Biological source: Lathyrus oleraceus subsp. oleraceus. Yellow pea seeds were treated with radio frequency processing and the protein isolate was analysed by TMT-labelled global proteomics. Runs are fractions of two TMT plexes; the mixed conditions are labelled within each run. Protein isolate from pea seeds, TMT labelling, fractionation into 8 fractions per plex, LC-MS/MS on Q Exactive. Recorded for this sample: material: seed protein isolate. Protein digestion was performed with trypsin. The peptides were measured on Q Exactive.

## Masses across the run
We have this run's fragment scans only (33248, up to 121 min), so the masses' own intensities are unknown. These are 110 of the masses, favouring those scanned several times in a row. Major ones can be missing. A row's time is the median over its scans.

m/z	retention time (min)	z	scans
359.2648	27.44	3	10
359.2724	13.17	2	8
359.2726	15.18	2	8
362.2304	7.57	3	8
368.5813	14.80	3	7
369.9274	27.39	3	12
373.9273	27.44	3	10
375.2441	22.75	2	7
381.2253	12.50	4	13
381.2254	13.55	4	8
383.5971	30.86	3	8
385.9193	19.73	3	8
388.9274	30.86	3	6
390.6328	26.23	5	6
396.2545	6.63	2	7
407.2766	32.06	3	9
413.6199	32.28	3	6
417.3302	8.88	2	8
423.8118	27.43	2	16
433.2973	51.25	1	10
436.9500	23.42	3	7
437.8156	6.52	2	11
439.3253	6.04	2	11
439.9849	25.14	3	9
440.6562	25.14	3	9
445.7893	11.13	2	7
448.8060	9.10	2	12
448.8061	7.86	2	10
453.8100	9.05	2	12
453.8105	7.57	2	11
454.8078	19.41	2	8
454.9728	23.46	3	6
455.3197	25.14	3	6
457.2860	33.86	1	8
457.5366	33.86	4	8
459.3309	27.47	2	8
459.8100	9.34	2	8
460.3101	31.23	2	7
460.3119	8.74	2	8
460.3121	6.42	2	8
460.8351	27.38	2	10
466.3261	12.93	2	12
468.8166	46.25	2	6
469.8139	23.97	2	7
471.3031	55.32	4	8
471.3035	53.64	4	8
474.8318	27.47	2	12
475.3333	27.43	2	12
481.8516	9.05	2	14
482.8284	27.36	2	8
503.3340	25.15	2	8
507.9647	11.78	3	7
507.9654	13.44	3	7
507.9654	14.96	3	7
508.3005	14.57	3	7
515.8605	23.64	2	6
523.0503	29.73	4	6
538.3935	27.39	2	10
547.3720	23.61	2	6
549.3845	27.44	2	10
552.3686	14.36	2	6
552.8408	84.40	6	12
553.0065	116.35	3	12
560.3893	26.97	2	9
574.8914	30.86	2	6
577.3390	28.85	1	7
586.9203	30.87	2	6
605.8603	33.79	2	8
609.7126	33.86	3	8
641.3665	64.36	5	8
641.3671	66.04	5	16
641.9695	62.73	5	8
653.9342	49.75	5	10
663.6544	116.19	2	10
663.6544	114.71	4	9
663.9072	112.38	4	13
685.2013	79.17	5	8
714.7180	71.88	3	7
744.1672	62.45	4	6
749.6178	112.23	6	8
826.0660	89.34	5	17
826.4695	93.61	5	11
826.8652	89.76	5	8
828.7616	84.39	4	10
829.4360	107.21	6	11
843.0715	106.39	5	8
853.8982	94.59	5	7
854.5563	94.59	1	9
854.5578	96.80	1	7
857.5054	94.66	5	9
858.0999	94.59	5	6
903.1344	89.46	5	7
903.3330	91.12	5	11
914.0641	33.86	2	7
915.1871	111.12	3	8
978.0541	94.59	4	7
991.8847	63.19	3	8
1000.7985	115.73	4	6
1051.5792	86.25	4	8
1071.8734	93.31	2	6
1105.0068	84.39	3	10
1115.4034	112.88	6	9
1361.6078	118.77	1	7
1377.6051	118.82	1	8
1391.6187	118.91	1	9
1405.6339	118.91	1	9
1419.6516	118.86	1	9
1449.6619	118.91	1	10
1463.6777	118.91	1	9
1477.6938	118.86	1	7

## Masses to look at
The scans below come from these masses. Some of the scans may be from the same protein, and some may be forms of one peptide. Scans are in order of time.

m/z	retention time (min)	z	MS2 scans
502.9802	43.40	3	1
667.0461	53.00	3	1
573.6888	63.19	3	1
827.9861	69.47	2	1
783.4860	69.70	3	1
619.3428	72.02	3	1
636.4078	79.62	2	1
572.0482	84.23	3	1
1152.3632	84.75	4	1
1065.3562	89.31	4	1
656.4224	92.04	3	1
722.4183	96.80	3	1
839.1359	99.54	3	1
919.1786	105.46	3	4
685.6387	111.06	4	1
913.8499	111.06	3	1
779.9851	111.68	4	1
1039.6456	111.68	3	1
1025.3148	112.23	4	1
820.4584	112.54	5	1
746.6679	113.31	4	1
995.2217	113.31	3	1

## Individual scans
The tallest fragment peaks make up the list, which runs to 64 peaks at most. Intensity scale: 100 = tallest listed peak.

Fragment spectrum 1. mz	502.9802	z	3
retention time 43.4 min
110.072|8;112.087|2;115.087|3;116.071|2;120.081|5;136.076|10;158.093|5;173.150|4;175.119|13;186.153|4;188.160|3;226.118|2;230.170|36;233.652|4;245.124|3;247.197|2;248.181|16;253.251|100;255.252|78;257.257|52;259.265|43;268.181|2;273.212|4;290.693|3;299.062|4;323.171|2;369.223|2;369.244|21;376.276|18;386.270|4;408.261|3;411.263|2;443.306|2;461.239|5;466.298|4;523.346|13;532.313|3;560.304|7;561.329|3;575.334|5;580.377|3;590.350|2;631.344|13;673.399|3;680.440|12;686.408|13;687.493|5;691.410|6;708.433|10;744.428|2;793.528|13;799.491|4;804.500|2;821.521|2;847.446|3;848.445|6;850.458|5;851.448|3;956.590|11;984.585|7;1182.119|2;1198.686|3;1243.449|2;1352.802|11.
Peptide call: (+229.16)-RPPQIYFK(+229.16)
Estimated confidence: almost certain, 99%
Could also be: none in contention
Protein: Developmentally-regulated GTP-binding protein 2 (KIW84_045752, A0A9D4XNY0)
Matched peaks: 230.170 intact tag; 376.276 y1; 793.528 a5; 686.408 y3; 523.346 y2; 680.440 a4; 956.590 a6; 136.076 immonium Y; 708.433 b4; 984.585 b6; 691.410 b4-NH3; 120.081 immonium F; 233.652 b2-NH3++; 386.270 b1; 799.491 y4; 466.298 b2-NH3; 580.377 b3; 561.329 y7++; 290.693 b3++; 804.500 b5-NH3; 112.087 immonium R-NH3; 411.263 b5++; 821.521 b5

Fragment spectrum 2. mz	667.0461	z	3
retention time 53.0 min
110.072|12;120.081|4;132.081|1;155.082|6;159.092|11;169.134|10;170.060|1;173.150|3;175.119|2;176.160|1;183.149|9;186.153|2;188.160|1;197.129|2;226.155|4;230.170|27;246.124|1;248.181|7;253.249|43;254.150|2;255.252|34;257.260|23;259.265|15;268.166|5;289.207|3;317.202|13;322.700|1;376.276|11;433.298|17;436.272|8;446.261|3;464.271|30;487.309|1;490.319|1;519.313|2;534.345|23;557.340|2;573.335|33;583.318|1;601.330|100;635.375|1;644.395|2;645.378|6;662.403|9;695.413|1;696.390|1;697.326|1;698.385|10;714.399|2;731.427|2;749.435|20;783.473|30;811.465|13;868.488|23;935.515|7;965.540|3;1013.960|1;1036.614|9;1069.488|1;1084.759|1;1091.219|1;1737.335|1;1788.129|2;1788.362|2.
Peptide call: (+229.16)-SFHPLGPVWSQTGK(+229.16)
Estimated confidence: almost certain, 99%
Could also be: none in contention
Protein: Adenylyl cyclase-associated protein (KIW84_074285, A0A9D5A099)
Matched peaks: 601.330 b3; 573.335 a3; 783.473 a5; 464.271 b2; 230.170 intact tag; 534.345 y3; 868.488 b6; 749.435 y5; 433.298 y2; 317.202 b1; 811.465 b5; 110.072 immonium H; 159.092 immonium W; 376.276 y1; 698.385 b4; 169.134 internal PV-CO; 662.403 y4; 436.272 a2; 935.515 y6; 155.082 internal GP; 645.378 y4-NH3; 268.166 internal PLG; 120.081 immonium F; 289.207 a1; 965.540 b7; 446.261 b2-H2O; 644.395 y4-H2O; 197.129 internal PV; 731.427 y5-H2O; 254.150 internal GPV; 583.318 b3-H2O; 322.700 y4-H2O++

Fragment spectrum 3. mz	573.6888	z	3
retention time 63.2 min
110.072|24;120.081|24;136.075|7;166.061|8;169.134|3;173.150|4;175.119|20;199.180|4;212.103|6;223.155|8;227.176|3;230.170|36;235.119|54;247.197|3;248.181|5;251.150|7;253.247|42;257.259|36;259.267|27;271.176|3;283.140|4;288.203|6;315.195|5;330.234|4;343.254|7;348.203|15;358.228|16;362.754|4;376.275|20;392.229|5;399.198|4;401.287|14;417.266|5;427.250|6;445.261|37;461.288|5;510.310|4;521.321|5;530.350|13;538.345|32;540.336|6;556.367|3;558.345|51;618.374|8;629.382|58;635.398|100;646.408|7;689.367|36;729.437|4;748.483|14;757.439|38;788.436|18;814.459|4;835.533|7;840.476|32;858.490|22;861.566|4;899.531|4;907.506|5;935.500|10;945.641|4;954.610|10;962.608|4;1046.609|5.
Peptide call: (+229.16)-QSLAQTLIPHILR
Estimated confidence: almost certain, 99%
Could also be: none in contention
Protein: NTF2-like domain-containing protein (KIW84_064664, A0A9D4WEY6)
Matched peaks: 635.398 y5; 629.382 b4; 235.119 internal PH; 558.345 b3; 757.439 b5; 445.261 b2; 230.170 intact tag; 538.345 y4; 840.476 b6-H2O; 110.072 immonium H; 858.490 b6; 175.119 y1; 358.228 b1; 348.203 internal IPH; 401.287 y3; 748.483 y6; 530.350 a3; 223.155 internal HI-CO; 618.374 y5-NH3; 251.150 internal HI; 427.250 b2-H2O; 540.336 b3-H2O; 288.203 y2; 521.321 y4-NH3; 461.288 internal LIPH; 417.266 a2; 330.234 a1; 861.566 y7; 199.180 internal LI-CO; 962.608 y8; 271.176 y2-NH3; 227.176 internal LI

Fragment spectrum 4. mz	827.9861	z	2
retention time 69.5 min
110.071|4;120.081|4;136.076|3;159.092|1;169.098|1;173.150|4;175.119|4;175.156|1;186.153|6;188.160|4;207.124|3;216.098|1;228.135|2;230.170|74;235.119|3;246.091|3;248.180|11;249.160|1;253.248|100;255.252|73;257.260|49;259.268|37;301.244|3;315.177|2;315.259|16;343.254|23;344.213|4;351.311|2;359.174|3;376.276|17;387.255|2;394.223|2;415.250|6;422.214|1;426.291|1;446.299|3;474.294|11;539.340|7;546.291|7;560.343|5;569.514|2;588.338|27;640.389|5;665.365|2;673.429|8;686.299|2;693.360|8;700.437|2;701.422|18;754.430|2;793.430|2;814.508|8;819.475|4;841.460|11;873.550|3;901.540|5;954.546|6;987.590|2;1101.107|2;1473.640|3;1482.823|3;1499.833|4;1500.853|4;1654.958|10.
Peptide call: (+229.16)-LMNLLSNTYK(+229.16)
Estimated confidence: almost certain, 99%
Could also be: none in contention
Protein: Importin subunit alpha (KIW84_030624, A0A9D5AWG7)
Matched peaks: 230.170 intact tag; 588.338 b3; 343.254 b1; 701.422 b4; 376.276 y1; 315.259 a1; 474.294 b2; 841.460 y5; 1654.958 parent; 673.429 a4; 814.508 b5; 539.340 y2; 954.546 y6; 640.389 y3; 901.540 b6; 560.343 a3; 819.475 parent-NH3++; 136.076 immonium Y; 446.299 a2; 359.174 internal MNL; 754.430 y4

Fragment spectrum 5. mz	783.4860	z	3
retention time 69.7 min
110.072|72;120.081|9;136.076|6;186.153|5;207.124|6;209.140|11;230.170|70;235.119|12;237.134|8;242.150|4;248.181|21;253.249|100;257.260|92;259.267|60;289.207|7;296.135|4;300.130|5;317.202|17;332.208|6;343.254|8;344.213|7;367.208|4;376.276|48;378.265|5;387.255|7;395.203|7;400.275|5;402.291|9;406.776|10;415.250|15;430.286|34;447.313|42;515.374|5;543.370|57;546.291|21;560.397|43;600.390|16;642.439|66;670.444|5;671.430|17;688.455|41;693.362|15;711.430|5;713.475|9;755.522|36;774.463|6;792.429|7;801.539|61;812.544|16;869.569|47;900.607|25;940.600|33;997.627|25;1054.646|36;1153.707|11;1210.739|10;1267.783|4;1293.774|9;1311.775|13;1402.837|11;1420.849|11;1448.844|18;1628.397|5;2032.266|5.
Peptide call: (+229.16)-SILVLGGAGGVGTHVIQLAK(+229.16)
Estimated confidence: almost certain, 99%
Could also be: none in contention
Protein: a variant or close relative of Enoyl reductase (ER) domain-containing protein (KIW84_034988, A0A9D4XZV7)
Matched peaks: 110.072 immonium H; 230.170 intact tag; 642.439 b4; 801.539 y5; 543.370 b3; 376.276 y1; 869.569 b7; 560.397 y3; 447.313 y2; 688.455 y4; 1054.646 b10; 755.522 b5; 430.286 b2; 940.600 b8; 900.607 y6; 997.627 b9; 1448.844 b14; 317.202 b1; 671.430 y4-NH3; 812.544 b6; 1311.775 b13; 1420.849 a14; 209.140 internal HV-CO; 1153.707 b11; 1210.739 b12; 402.291 a2; 1293.774 b13-H2O; 237.134 internal HV; 395.203 internal VGTH; 289.207 a1; 774.463 b15++; 515.374 a3; 670.444 y4-H2O; 296.135 internal GTH; 242.150 internal IQ

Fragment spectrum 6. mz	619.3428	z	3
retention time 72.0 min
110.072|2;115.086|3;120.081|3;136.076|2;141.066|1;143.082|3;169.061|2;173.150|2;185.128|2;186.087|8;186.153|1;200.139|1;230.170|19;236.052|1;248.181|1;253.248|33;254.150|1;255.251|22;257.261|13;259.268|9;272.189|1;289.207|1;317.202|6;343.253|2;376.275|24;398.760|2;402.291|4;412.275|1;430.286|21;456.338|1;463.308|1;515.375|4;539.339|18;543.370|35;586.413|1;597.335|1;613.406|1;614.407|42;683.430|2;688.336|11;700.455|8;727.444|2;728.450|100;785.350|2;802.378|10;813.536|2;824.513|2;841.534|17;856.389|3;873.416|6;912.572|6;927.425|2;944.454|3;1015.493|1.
Peptide call: [+229.1629]-SLIANLAAANC[+45.9877]YK[+229.1629]
Estimated confidence: highly likely, 90%
Could also be: none in contention
Protein: Adenosine kinase (KIW84_061963, A0A9D5A7P3)
Matched peaks: 728.450 b5; 614.407 b4; 543.370 b3; 376.275 y1; 430.286 b2; 230.170 intact tag; 539.339 y2; 841.534 b6; 688.336 y3; 802.378 y4; 186.087 internal AN; 700.455 a5; 317.202 b1; 912.572 b7; 873.416 y5; 515.375 a3; 402.291 a2; 944.454 y6; 856.389 y5-NH3; 143.082 internal AA; 115.086 internal AA-CO; 927.425 y6-NH3; 136.076 immonium Y; 813.536 a6; 785.350 y4-NH3; 824.513 b6-NH3; 185.128 internal IA; 412.275 b2-H2O; 1015.493 y7; 586.413 a4; 289.207 a1

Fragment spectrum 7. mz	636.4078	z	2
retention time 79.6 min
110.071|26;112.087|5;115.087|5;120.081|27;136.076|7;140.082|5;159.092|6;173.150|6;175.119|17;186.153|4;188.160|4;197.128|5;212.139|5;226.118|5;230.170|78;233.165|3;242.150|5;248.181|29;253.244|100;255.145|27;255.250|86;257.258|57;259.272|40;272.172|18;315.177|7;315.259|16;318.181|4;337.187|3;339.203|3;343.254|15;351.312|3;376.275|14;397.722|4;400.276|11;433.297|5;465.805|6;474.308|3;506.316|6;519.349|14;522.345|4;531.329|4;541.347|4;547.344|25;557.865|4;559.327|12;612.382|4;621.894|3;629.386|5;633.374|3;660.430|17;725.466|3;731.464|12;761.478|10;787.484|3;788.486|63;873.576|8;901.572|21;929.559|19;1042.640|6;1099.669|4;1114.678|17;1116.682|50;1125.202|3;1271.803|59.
Peptide call: (+229.16)-LGFLAGLVPR
Estimated confidence: almost certain, 99%
Could also be: none in contention
Protein: V-type proton ATPase subunit a (KIW84_074228, A0A9D4VTH7)
Matched peaks: 230.170 intact tag; 788.486 b6; 1271.803 parent; 255.145 y2-NH3; 120.081 immonium F; 547.344 b3; 901.572 b7; 929.559 y9; 272.172 y2; 660.430 b4; 175.119 y1; 315.259 a1; 343.254 b1; 519.349 a3; 731.464 b5; 400.276 b2; 873.576 a7; 112.087 immonium R-NH3; 242.150 internal LAG; 541.347 y5; 612.382 y6; 318.181 internal GFL; 725.466 y7

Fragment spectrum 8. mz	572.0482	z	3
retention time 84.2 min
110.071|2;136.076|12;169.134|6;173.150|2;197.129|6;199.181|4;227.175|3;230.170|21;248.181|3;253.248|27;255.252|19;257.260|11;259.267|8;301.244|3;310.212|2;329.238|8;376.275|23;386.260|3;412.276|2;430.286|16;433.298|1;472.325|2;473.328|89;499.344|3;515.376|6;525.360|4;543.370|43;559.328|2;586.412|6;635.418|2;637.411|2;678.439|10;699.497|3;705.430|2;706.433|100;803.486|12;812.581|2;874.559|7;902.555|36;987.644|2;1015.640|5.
Peptide call: (+229.16)-VTLYPVILLPK(+229.16)
Estimated confidence: almost certain, 99%
Could also be: none in contention
Protein: Adenosine kinase (KIW84_061963, A0A9D5A7P3)
Matched peaks: 706.433 b4; 473.328 y2; 543.370 b3; 902.555 b6; 376.275 y1; 230.170 intact tag; 430.286 b2; 136.076 immonium Y; 803.486 b5; 678.439 a4; 329.238 b1; 874.559 a6; 169.134 internal PV-CO; 197.129 internal PV; 586.412 y3; 515.376 a3; 1015.640 b7; 199.181 internal IL-CO; 525.360 b3-H2O; 301.244 a1; 699.497 y4; 227.175 internal IL; 310.212 internal PVI; 987.644 a7; 412.276 b2-H2O; 812.581 y5

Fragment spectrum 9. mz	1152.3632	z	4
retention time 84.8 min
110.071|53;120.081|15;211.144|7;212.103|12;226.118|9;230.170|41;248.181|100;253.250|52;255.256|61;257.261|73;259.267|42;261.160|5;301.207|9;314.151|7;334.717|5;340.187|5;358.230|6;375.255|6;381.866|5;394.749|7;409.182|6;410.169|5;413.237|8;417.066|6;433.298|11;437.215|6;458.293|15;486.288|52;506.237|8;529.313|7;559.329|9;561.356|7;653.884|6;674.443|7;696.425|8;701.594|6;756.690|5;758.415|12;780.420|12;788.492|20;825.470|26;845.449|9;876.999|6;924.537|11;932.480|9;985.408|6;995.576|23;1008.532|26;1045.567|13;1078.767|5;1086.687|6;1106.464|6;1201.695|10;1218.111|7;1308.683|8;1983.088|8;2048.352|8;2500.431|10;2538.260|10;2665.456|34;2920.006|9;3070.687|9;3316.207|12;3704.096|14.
Peptide call: unassigned

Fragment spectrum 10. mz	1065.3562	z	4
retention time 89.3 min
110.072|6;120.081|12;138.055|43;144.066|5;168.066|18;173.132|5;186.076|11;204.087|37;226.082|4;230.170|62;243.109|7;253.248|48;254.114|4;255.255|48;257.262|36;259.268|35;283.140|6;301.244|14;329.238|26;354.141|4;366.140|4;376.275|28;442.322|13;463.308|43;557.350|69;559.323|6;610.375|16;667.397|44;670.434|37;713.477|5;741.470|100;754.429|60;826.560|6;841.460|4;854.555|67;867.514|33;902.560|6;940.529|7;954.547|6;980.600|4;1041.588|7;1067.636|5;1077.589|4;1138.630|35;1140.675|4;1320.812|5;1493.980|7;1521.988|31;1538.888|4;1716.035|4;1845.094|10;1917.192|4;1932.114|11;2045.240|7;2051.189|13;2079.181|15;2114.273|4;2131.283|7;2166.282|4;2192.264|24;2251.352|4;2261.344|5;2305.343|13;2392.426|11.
Peptide call: (+229.16)-VLDLAIPVNK(+229.16)PGQLQSFLLSGTQNQPSSLSGFSK(+229.16)
Estimated confidence: more likely than not, 75%
Could also be: none in contention
Matched peaks: 741.470 b5; 557.350 b3; 854.555 b6; 230.170 intact tag; 754.429 y5; 667.397 y4; 463.308 y2; 670.434 b4; 1138.630 y9; 867.514 y6; 1521.988 b10; 376.275 y1; 329.238 b1; 610.375 y3; 301.244 a1; 442.322 b2; 120.081 immonium F; 2392.426 b18; 243.109 internal QN; 1493.980 a10; 2045.240 b15; 902.560 b13++; 283.140 internal PGQ; 826.560 a6; 954.547 y7; 713.477 a5; 2261.344 b17-H2O; 1917.192 b14; 2114.273 b16-H2O

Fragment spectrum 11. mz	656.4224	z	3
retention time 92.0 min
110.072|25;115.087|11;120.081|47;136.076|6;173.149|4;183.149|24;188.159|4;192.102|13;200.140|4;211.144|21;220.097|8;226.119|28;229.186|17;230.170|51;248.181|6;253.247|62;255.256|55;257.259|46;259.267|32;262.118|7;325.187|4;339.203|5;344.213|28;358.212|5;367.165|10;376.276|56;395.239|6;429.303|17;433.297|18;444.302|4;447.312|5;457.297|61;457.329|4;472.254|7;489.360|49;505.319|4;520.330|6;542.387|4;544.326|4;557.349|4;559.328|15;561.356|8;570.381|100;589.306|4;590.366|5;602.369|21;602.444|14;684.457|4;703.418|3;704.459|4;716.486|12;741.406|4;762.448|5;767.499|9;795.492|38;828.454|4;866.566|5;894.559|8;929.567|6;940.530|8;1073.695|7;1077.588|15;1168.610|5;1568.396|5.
Peptide call: (+229.16)-NIIPQVPLFNILK(+229.16)
Estimated confidence: almost certain, 99%
Could also be: none in contention
Protein: Uncharacterized protein (KIW84_073863, A0A9D4VR64)
Matched peaks: 570.381 b3; 457.297 b2; 376.276 y1; 230.170 intact tag; 489.360 y2; 120.081 immonium F; 795.492 b5; 344.213 b1; 226.119 internal PQ; 183.149 internal IP-CO; 211.144 internal IP; 429.303 a2; 602.444 y3; 716.486 y4; 767.499 a5; 894.559 b6; 1073.695 y7; 262.118 internal FN; 472.254 internal PLFN; 866.566 a6; 358.212 internal PLF; 339.203 internal IPQ; 325.187 internal PQV; 542.387 a3

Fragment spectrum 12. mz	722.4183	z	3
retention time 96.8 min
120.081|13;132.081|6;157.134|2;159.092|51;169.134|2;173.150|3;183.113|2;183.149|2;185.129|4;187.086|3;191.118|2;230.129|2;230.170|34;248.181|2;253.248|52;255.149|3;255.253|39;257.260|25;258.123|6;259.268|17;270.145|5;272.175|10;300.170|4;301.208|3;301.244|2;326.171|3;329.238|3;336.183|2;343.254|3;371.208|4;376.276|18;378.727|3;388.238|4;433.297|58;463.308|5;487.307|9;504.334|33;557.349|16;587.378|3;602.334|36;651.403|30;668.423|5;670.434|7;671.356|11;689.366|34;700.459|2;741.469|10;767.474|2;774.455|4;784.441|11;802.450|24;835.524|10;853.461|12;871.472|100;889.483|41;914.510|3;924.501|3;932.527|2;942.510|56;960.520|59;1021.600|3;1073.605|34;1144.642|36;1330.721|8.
Peptide call: (+229.16)-ASVDSLSALAWIAFAGK(+229.16)
Estimated confidence: almost certain, 99%
Could also be: none in contention
Protein: Adenylyl cyclase-associated protein (KIW84_074285, A0A9D5A099)
Matched peaks: 871.472 b7-H2O; 960.520 b8; 433.297 y2; 942.510 b8-H2O; 159.092 immonium W; 889.483 b7; 1144.642 b10; 602.334 b4; 230.170 intact tag; 689.366 b5; 1073.605 b9; 504.334 y3; 651.403 y4; 802.450 b6; 376.276 y1; 120.081 immonium F; 784.441 b6-H2O; 671.356 b5-H2O; 835.524 y6; 272.175 internal WI-CO; 487.307 b3; 1330.721 b11; 258.123 internal AW; 388.238 b2; 774.455 a6; 371.208 internal LAW; 185.129 internal AL; 300.170 internal WI; 1021.600 y7; 924.501 y16-NH3++; 301.208 b1; 932.527 a8; 230.129 internal AW-CO; 157.134 internal AL-CO

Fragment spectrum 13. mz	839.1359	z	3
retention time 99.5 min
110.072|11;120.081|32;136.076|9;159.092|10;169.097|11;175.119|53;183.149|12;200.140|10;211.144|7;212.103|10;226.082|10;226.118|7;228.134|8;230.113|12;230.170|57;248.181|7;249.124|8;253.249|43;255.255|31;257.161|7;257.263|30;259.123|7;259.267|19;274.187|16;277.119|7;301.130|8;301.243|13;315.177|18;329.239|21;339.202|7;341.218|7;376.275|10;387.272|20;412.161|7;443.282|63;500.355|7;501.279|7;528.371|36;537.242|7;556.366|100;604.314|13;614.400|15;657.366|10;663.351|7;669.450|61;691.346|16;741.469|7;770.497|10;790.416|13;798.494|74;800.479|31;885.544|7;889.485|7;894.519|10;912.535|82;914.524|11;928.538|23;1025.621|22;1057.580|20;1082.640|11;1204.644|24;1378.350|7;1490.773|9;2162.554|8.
Peptide call: (+229.16)-VNLLENLGTQFEQWNLLVR
Estimated confidence: almost certain, 99%
Could also be: none in contention
Protein: V-type proton ATPase subunit a (KIW84_074228, A0A9D4VTH7)
Matched peaks: 556.366 b3; 912.535 b6; 798.494 b5; 443.282 b2; 669.450 b4; 230.170 intact tag; 175.119 y1; 528.371 a3; 120.081 immonium F; 800.479 y6; 1204.644 y9; 928.538 y7; 1025.621 b7; 329.239 b1; 1057.580 y8; 387.272 y3; 274.187 y2; 614.400 y5; 301.243 a1; 230.113 internal TQ; 1082.640 b8; 894.519 b6-H2O; 159.092 immonium W; 200.140 internal NL-CO; 212.103 internal TQ-H2O; 770.497 a5; 1490.773 y12; 301.130 internal WN; 228.134 internal NL; 249.124 internal FE-CO; 500.355 y4; 341.218 internal NLL; 257.161 y2-NH3; 277.119 internal FE

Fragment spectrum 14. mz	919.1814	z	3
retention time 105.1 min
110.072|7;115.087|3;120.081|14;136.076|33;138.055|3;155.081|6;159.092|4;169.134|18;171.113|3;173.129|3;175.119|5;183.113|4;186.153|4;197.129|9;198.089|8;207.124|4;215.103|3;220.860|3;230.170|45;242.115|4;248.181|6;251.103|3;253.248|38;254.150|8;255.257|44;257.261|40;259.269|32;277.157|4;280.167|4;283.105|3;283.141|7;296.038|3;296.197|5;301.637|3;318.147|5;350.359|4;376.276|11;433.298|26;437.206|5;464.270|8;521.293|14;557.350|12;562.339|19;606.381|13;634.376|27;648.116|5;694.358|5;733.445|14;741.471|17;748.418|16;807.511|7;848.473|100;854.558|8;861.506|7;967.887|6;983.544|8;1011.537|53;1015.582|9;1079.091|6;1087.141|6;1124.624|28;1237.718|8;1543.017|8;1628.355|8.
Peptide call: (+229.16)-FSGLVDYIISGPVVAM(+15.99)IWEGK(+229.16)
Estimated confidence: highly likely, 95%
Could also be: none in contention
Protein: Nucleoside diphosphate kinase 1 (NDPK1, P47922)
Matched peaks: 848.473 b6; 1011.537 b7; 230.170 intact tag; 136.076 immonium Y; 1124.624 b8; 634.376 b4; 433.298 y2; 562.339 y3; 169.134 internal PV-CO; 748.418 y4; 120.081 immonium F; 521.293 b3; 733.445 b5; 606.381 a4; 376.276 y1; 197.129 internal PV; 1015.582 y7-CH4SO; 254.150 internal GPV; 464.270 b2; 983.544 a7; 861.506 y5; 155.081 internal GP; 296.197 internal PVV; 318.147 internal VAM(+15.99); 159.092 immonium W; 277.157 internal YI; 242.115 internal SGP; 171.113 internal GL; 215.103 internal VD

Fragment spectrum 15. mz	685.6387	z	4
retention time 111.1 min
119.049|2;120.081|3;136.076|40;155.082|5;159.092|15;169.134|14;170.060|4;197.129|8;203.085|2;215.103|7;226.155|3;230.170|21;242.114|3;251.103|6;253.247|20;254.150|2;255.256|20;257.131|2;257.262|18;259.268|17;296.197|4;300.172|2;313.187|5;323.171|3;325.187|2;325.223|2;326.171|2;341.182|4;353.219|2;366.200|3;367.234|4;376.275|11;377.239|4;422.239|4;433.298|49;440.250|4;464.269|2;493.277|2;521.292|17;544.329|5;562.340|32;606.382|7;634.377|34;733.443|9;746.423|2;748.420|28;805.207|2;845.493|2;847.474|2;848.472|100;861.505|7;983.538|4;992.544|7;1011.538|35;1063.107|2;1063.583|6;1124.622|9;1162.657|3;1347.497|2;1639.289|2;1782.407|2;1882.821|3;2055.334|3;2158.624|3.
Against scan 14, this peptide measures about 16.00 Da lighter. Recurring here: scan 14's b6, b7, b8, y1, y2, y3, y4 and y5.
Peptide call: (+229.16)-FSGLVDYIISGPVVAMIWEGK(+229.16)
Estimated confidence: almost certain, 99%
Could also be: none in contention
Protein: Nucleoside diphosphate kinase 1 (NDPK1, P47922)
Matched peaks: 848.472 b6; 433.298 y2; 136.076 immonium Y; 1011.538 b7; 634.377 b4; 562.340 y3; 748.420 y4; 230.170 intact tag; 521.292 b3; 159.092 immonium W; 169.134 internal PV-CO; 376.275 y1; 1124.622 b8; 733.443 b5; 197.129 internal PV; 992.544 y6; 606.382 a4; 861.505 y5; 215.103 internal VD; 1063.583 y7; 155.082 internal GP; 544.329 y3-H2O; 367.234 internal PVVA; 377.239 b1; 983.538 a7; 296.197 internal PVV; 341.182 internal SGPV; 120.081 immonium F; 242.114 internal SGP; 366.200 y4-NH3++; 1162.657 y8; 254.150 internal GPV; 300.172 internal IW; 353.219 internal GPVV; 464.269 b2; 203.085 internal AM

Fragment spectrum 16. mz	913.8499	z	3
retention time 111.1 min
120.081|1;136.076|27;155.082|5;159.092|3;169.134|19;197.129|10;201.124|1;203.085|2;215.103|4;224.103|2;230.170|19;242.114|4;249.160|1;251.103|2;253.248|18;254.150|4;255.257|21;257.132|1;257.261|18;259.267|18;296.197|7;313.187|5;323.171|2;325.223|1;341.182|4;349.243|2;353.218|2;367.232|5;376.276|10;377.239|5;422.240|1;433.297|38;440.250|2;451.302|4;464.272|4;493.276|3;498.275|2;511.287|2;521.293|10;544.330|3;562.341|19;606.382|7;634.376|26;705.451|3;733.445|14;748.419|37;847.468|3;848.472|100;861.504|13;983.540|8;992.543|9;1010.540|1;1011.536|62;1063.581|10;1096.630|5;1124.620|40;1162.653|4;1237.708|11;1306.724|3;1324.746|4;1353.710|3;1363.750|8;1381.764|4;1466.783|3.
The same neutral mass as scan 15, at another charge and at about the same time. Shared peaks include scan 15's y1, y2, y3, y4, y5, y6, y7 and y8.
Peptide call: (+229.16)-FSGLVDYIISGPVVAMIWEGK(+229.16)
Estimated confidence: almost certain, 99%
Could also be: none in contention
Protein: Nucleoside diphosphate kinase 1 (NDPK1, P47922)
Matched peaks: 848.472 b6; 1011.536 b7; 1124.620 b8; 433.297 y2; 748.419 y4; 136.076 immonium Y; 634.376 b4; 230.170 intact tag; 562.341 y3; 169.134 internal PV-CO; 733.445 b5; 861.504 y5; 1237.708 b9; 1063.581 y7; 376.276 y1; 197.129 internal PV; 521.293 b3; 992.543 y6; 1363.750 b11-H2O; 983.540 a7; 606.382 a4; 296.197 internal PVV; 377.239 b1; 155.082 internal GP; 367.232 internal PVVA; 1096.630 a8; 1324.746 b10; 464.272 b2; 1381.764 b11; 254.150 internal GPV; 242.114 internal SGP; 341.182 internal SGPV; 1162.653 y8; 215.103 internal VD; 159.092 immonium W; 1306.724 b10-H2O; 544.330 y3-H2O; 705.451 a5; 498.275 internal PVVAM; 353.218 internal GPVV; 349.243 a1; 203.085 internal AM; 224.103 internal SGP-H2O; 120.081 immonium F; 201.124 internal IS

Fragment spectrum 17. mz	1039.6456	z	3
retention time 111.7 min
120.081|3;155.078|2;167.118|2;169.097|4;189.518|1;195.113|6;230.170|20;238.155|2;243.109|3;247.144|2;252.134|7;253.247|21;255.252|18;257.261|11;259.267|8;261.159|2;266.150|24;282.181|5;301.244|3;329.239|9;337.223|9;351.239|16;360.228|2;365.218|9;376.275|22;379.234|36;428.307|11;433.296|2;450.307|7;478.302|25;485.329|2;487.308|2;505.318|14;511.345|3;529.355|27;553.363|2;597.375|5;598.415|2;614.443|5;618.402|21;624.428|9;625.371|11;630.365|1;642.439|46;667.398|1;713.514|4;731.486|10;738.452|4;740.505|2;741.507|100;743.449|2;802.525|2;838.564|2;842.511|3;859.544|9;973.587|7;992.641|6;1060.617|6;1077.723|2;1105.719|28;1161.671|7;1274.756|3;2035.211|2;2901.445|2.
Peptide call: (+229.16)-VVTIVPPGIPPAIVFILTSNGAILEK(+229.16)
Estimated confidence: almost certain, 99%
Could also be: none in contention
Protein: Enoyl reductase (ER) domain-containing protein (KIW84_034988, A0A9D4XZV7)
Matched peaks: 741.507 b5; 642.439 b4; 379.234 internal IPPA; 1105.719 b9; 529.355 b3; 478.302 internal PPAIV; 266.150 internal PPA; 376.275 y1; 618.402 y3; 230.170 intact tag; 505.318 y2; 625.371 internal PPAIVF; 428.307 b2; 731.486 y4; 329.239 b1; 624.428 b4-H2O; 859.544 y6; 365.218 internal PPGI; 973.587 y7; 252.134 internal PPG; 1161.671 y9; 992.641 b8; 195.113 internal PP; 1060.617 y8; 282.181 internal PAI; 614.443 a4; 713.514 a5; 169.097 internal PA; 120.081 immonium F; 1274.756 y10; 301.244 a1; 511.345 b3-H2O; 243.109 internal NGA; 842.511 y6-NH3; 802.525 y5; 1077.723 a9; 261.159 internal FI; 838.564 b6; 487.308 y2-H2O; 167.118 internal PP-CO; 360.228 internal IVF; 247.144 internal VF

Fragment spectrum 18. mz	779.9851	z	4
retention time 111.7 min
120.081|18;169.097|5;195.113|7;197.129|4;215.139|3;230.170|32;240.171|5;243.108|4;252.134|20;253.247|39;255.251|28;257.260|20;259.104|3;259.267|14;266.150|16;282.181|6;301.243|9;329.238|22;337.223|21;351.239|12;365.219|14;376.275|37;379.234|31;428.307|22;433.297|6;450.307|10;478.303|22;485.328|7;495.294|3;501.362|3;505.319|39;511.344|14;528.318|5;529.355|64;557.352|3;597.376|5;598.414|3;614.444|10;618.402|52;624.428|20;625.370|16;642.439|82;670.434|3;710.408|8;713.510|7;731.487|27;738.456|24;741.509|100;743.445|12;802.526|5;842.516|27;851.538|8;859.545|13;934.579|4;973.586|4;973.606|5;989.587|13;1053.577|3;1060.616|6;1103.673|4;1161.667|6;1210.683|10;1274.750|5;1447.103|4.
Same neutral mass as scan 17, in a different charge state and at about the same time. Shared peaks include scan 17's y3, y4, y5, y6, y7, y8, y9 and y10.
Peptide call: (+229.16)-VVTIVPPGIPPAIVFILTSNGAILEK(+229.16)
Estimated confidence: almost certain, 99%
Could also be: none in contention
Protein: Enoyl reductase (ER) domain-containing protein (KIW84_034988, A0A9D4XZV7)
Matched peaks: 741.509 b5; 642.439 b4; 529.355 b3; 618.402 y3; 505.319 y2; 376.275 y1; 230.170 intact tag; 379.234 internal IPPA; 731.487 y4; 842.516 y6-NH3; 478.303 internal PPAIV; 329.238 b1; 428.307 b2; 252.134 internal PPG; 624.428 b4-H2O; 120.081 immonium F; 266.150 internal PPA; 625.370 internal PPAIVF; 511.344 b3-H2O; 365.219 internal PPGI; 859.545 y6; 614.444 a4; 301.243 a1; 713.510 a5; 195.113 internal PP; 1060.616 y8; 1161.667 y9; 282.181 internal PAI; 169.097 internal PA; 802.526 y5; 528.318 internal PAIVF; 1274.750 y10; 973.586 y7; 243.108 internal NGA; 197.129 internal VP; 215.139 internal TI; 259.104 internal SNG; 501.362 a3

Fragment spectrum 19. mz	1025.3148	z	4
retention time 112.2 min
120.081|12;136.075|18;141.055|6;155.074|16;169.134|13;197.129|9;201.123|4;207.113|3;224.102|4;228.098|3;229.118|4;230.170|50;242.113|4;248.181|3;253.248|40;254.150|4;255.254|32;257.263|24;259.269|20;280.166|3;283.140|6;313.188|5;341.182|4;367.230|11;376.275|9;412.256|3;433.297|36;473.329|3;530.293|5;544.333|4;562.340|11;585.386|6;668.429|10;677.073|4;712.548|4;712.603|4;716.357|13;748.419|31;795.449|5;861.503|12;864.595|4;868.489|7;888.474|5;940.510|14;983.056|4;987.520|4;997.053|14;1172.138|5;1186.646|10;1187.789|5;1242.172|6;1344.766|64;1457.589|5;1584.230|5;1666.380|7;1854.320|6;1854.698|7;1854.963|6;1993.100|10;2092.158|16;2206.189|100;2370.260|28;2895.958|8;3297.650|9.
Relative to scan 16, this peptide measures about 1358.70 Da heavier. The peaks in common include that scan's y1, y2, y3, y4 and y5. Shifted by that mass: that scan's b4 to 1993.100 (b14 here), b5 to 2092.158 (b15 here), b7 to 2370.260 (b17 here).
Peptide call: (+229.16)-HYADLSAK(+229.16)PFFSGLVDYIISGPVVAMIWEGK(+229.16)
Estimated confidence: almost certain, 99%
Could also be: none in contention
Protein: Nucleoside diphosphate kinase 1 (NDPK1, P47922)
Matched peaks: 1344.766 b8; 230.170 intact tag; 433.297 y2; 748.419 y4; 2370.260 b17; 136.075 immonium Y; 2092.158 b15; 997.053 b14++; 940.510 b13++; 169.134 internal PV-CO; 716.357 b4; 861.503 y5; 120.081 immonium F; 562.340 y3; 367.230 b1; 1993.100 b14; 376.275 y1; 197.129 internal PV; 868.489 b11++; 1242.172 b18++; 530.293 b2; 341.182 internal SGPV; 201.123 internal LS; 544.333 y3-H2O; 254.150 internal GPV; 224.102 internal SGP-H2O; 242.113 internal SGP; 229.118 internal DL

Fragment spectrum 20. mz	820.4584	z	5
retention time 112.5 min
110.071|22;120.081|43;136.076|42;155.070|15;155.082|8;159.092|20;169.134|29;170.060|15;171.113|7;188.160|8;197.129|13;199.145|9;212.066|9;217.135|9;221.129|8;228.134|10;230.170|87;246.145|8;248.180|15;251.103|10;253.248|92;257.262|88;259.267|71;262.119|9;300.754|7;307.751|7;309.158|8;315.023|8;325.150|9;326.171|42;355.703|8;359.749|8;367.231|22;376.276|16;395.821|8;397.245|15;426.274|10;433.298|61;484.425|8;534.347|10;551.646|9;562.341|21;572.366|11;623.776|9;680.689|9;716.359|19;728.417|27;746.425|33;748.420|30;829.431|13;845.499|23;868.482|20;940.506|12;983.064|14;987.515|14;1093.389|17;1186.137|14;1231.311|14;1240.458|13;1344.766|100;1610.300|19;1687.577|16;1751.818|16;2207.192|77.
The same neutral mass as scan 19, in a different charge state and at about the same time. The peaks in common include that scan's b4, b8, b11++, b13++, y1, y2, y3 and y4.
Peptide call: (+229.16)-HYADLSAK(+229.16)PFFSGLVDYIISGPVVAMIWEGK(+229.16)
Estimated confidence: highly likely, 90%
Could also be: none in contention
Protein: Nucleoside diphosphate kinase 1 (NDPK1, P47922)
Matched peaks: 1344.766 b8; 230.170 intact tag; 2207.192 b16; 433.298 y2; 120.081 immonium F; 136.076 immonium Y; 748.420 y4; 110.071 immonium H; 367.231 b1; 562.341 y3; 159.092 immonium W; 868.482 b11++; 716.359 b4; 376.276 y1; 987.515 b7; 940.506 b13++

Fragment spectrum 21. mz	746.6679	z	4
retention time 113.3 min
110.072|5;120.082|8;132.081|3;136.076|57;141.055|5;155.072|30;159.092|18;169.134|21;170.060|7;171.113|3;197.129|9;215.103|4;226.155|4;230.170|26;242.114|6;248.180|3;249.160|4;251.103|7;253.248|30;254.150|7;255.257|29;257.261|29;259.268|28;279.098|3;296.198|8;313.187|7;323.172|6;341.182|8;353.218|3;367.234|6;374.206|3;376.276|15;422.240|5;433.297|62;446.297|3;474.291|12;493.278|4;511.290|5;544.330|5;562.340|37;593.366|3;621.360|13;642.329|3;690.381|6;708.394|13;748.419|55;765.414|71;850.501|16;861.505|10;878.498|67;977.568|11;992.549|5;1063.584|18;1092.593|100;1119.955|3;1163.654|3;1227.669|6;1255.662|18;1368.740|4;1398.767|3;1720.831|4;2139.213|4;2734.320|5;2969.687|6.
Compared with scan 16, this peptide measures about 244.11 Da heavier. The peaks in common include that scan's y1, y2, y3, y4, y5, y6 and y7. Moved by the same mass: that scan's b1 to 621.360 (b3 here), b2 to 708.394 (b4 here), b3 to 765.414 (b5 here), b4 to 878.498 (b6 here), b5 to 977.568 (b7 here).
Peptide call: (+229.16)-PFFSGLVDYIISGPVVAMIWEGK(+229.16)
Estimated confidence: almost certain, 99%
Could also be: none in contention
Protein: Nucleoside diphosphate kinase 1 (NDPK1, P47922)
Matched peaks: 1092.593 b8; 765.414 b5; 878.498 b6; 433.297 y2; 136.076 immonium Y; 748.419 y4; 562.340 y3; 230.170 intact tag; 169.134 internal PV-CO; 159.092 immonium W; 1255.662 b9; 1063.584 y7; 850.501 a6; 376.276 y1; 708.394 b4; 621.360 b3; 474.291 b2; 977.568 b7; 861.505 y5; 197.129 internal PV; 296.198 internal PVV; 341.182 internal SGPV; 120.082 immonium F; 251.103 internal DY-CO; 254.150 internal GPV; 242.114 internal SGP; 367.234 internal PVVA; 690.381 b4-H2O; 1227.669 a9; 544.330 y3-H2O; 992.549 y6; 215.103 internal VD; 1368.740 b10; 171.113 internal GL; 1398.767 y11-NH3; 353.218 internal GPVV; 446.297 a2; 279.098 internal DY; 593.366 a3

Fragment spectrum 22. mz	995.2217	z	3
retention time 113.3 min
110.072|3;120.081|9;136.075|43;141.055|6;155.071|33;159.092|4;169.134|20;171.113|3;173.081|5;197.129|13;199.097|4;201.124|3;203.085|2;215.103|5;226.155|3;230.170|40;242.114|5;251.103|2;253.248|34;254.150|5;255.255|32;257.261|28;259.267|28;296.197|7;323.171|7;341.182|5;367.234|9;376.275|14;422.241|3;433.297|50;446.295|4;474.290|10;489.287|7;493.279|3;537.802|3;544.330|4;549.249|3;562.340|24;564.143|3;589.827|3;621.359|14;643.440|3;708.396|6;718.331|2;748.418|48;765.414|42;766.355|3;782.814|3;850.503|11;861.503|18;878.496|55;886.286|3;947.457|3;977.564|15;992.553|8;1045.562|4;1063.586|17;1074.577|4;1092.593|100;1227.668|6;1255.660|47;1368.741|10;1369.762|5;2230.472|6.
The same neutral mass as scan 21, in a different charge state and at about the same time. The peaks in common include scan 21's b10, y1, y2, y3, y4, y5, y6 and y7.
Peptide call: (+229.16)-PFFSGLVDYIISGPVVAMIWEGK(+229.16)
Estimated confidence: almost certain, 99%
Could also be: none in contention
Protein: Nucleoside diphosphate kinase 1 (NDPK1, P47922)
Matched peaks: 1092.593 b8; 878.496 b6; 433.297 y2; 748.418 y4; 1255.660 b9; 136.075 immonium Y; 765.414 b5; 230.170 intact tag; 562.340 y3; 169.134 internal PV-CO; 861.503 y5; 1063.586 y7; 977.564 b7; 621.359 b3; 376.275 y1; 197.129 internal PV; 850.503 a6; 1368.741 b10; 474.290 b2; 367.234 internal PVVA; 120.081 immonium F; 992.553 y6; 296.197 internal PVV; 1227.668 a9; 708.396 b4; 242.114 internal SGP; 215.103 internal VD; 254.150 internal GPV; 341.182 internal SGPV; 1074.577 b8-H2O; 159.092 immonium W; 544.330 y3-H2O; 446.295 a2; 1045.562 y7-H2O; 201.124 internal IS; 171.113 internal GL; 203.085 internal AM

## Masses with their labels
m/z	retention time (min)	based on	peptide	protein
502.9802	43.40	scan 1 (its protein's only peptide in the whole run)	(+229.16)-RPPQIYFK(+229.16)	Developmentally-regulated GTP-binding protein 2 (A0A9D4XNY0) (rests on one peptide)
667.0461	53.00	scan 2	(+229.16)-SFHPLGPVWSQTGK(+229.16)	Adenylyl cyclase-associated protein (A0A9D5A099)
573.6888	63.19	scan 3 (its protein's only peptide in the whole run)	(+229.16)-QSLAQTLIPHILR	NTF2-like domain-containing protein (A0A9D4WEY6) (rests on one peptide)
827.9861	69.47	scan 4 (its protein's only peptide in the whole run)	(+229.16)-LMNLLSNTYK(+229.16)	Importin subunit alpha (A0A9D5AWG7) (rests on one peptide)
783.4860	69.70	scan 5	(+229.16)-SILVLGGAGGVGTHVIQLAK(+229.16)	a variant or close relative of Enoyl reductase (ER) domain-containing protein (A0A9D4XZV7)
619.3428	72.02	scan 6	[+229.1629]-SLIANLAAANC[+45.9877]YK[+229.1629]	Adenosine kinase (A0A9D5A7P3)
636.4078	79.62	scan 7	(+229.16)-LGFLAGLVPR	V-type proton ATPase subunit a (A0A9D4VTH7)
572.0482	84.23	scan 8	(+229.16)-VTLYPVILLPK(+229.16)	Adenosine kinase (A0A9D5A7P3)
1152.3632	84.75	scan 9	no label	-
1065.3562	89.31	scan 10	(+229.16)-VLDLAIPVNK(+229.16)PGQLQSFLLSGTQNQPSSLSGFSK(+229.16) (uncertain)	-
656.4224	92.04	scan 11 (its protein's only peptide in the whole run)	(+229.16)-NIIPQVPLFNILK(+229.16)	Uncharacterized protein (A0A9D4VR64) (rests on one peptide)
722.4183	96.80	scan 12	(+229.16)-ASVDSLSALAWIAFAGK(+229.16)	Adenylyl cyclase-associated protein (A0A9D5A099)
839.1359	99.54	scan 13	(+229.16)-VNLLENLGTQFEQWNLLVR	V-type proton ATPase subunit a (A0A9D4VTH7)
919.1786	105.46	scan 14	(+229.16)-FSGLVDYIISGPVVAM(+15.99)IWEGK(+229.16)	NDPK1
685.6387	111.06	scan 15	(+229.16)-FSGLVDYIISGPVVAMIWEGK(+229.16)	NDPK1
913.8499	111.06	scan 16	(+229.16)-FSGLVDYIISGPVVAMIWEGK(+229.16)	NDPK1
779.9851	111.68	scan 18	(+229.16)-VVTIVPPGIPPAIVFILTSNGAILEK(+229.16)	Enoyl reductase (ER) domain-containing protein (A0A9D4XZV7)
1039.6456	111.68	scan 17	(+229.16)-VVTIVPPGIPPAIVFILTSNGAILEK(+229.16)	Enoyl reductase (ER) domain-containing protein (A0A9D4XZV7)
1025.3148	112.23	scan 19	(+229.16)-HYADLSAK(+229.16)PFFSGLVDYIISGPVVAMIWEGK(+229.16)	NDPK1
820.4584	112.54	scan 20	(+229.16)-HYADLSAK(+229.16)PFFSGLVDYIISGPVVAMIWEGK(+229.16)	NDPK1
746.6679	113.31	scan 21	(+229.16)-PFFSGLVDYIISGPVVAMIWEGK(+229.16)	NDPK1
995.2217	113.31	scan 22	(+229.16)-PFFSGLVDYIISGPVVAMIWEGK(+229.16)	NDPK1

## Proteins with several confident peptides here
- Scans 2 and 12: 2 peptides of Adenylyl cyclase-associated protein (KIW84_074285, A0A9D5A099). These scans cover residues 129-145 and 202-215 of its 470 residues.
- Scans 5, 17 and 18: 2 peptides of Enoyl reductase (ER) domain-containing protein (KIW84_034988, A0A9D4XZV7) or of its close relatives.
- Scans 6 and 8: 2 peptides of Adenosine kinase (KIW84_061963, A0A9D5A7P3). These scans cover residues 130-142 and 275-285 of its 341 residues.
- Scans 7 and 13: 2 peptides of V-type proton ATPase subunit a (KIW84_074228, A0A9D4VTH7). These scans cover residues 190-199 and 302-320 of its 821 residues.
- Scans 14, 15, 16, 19, 20, 21 and 22: 3 peptides of Nucleoside diphosphate kinase 1 (NDPK1, P47922). These scans cover residues 49-79 of its 149 residues.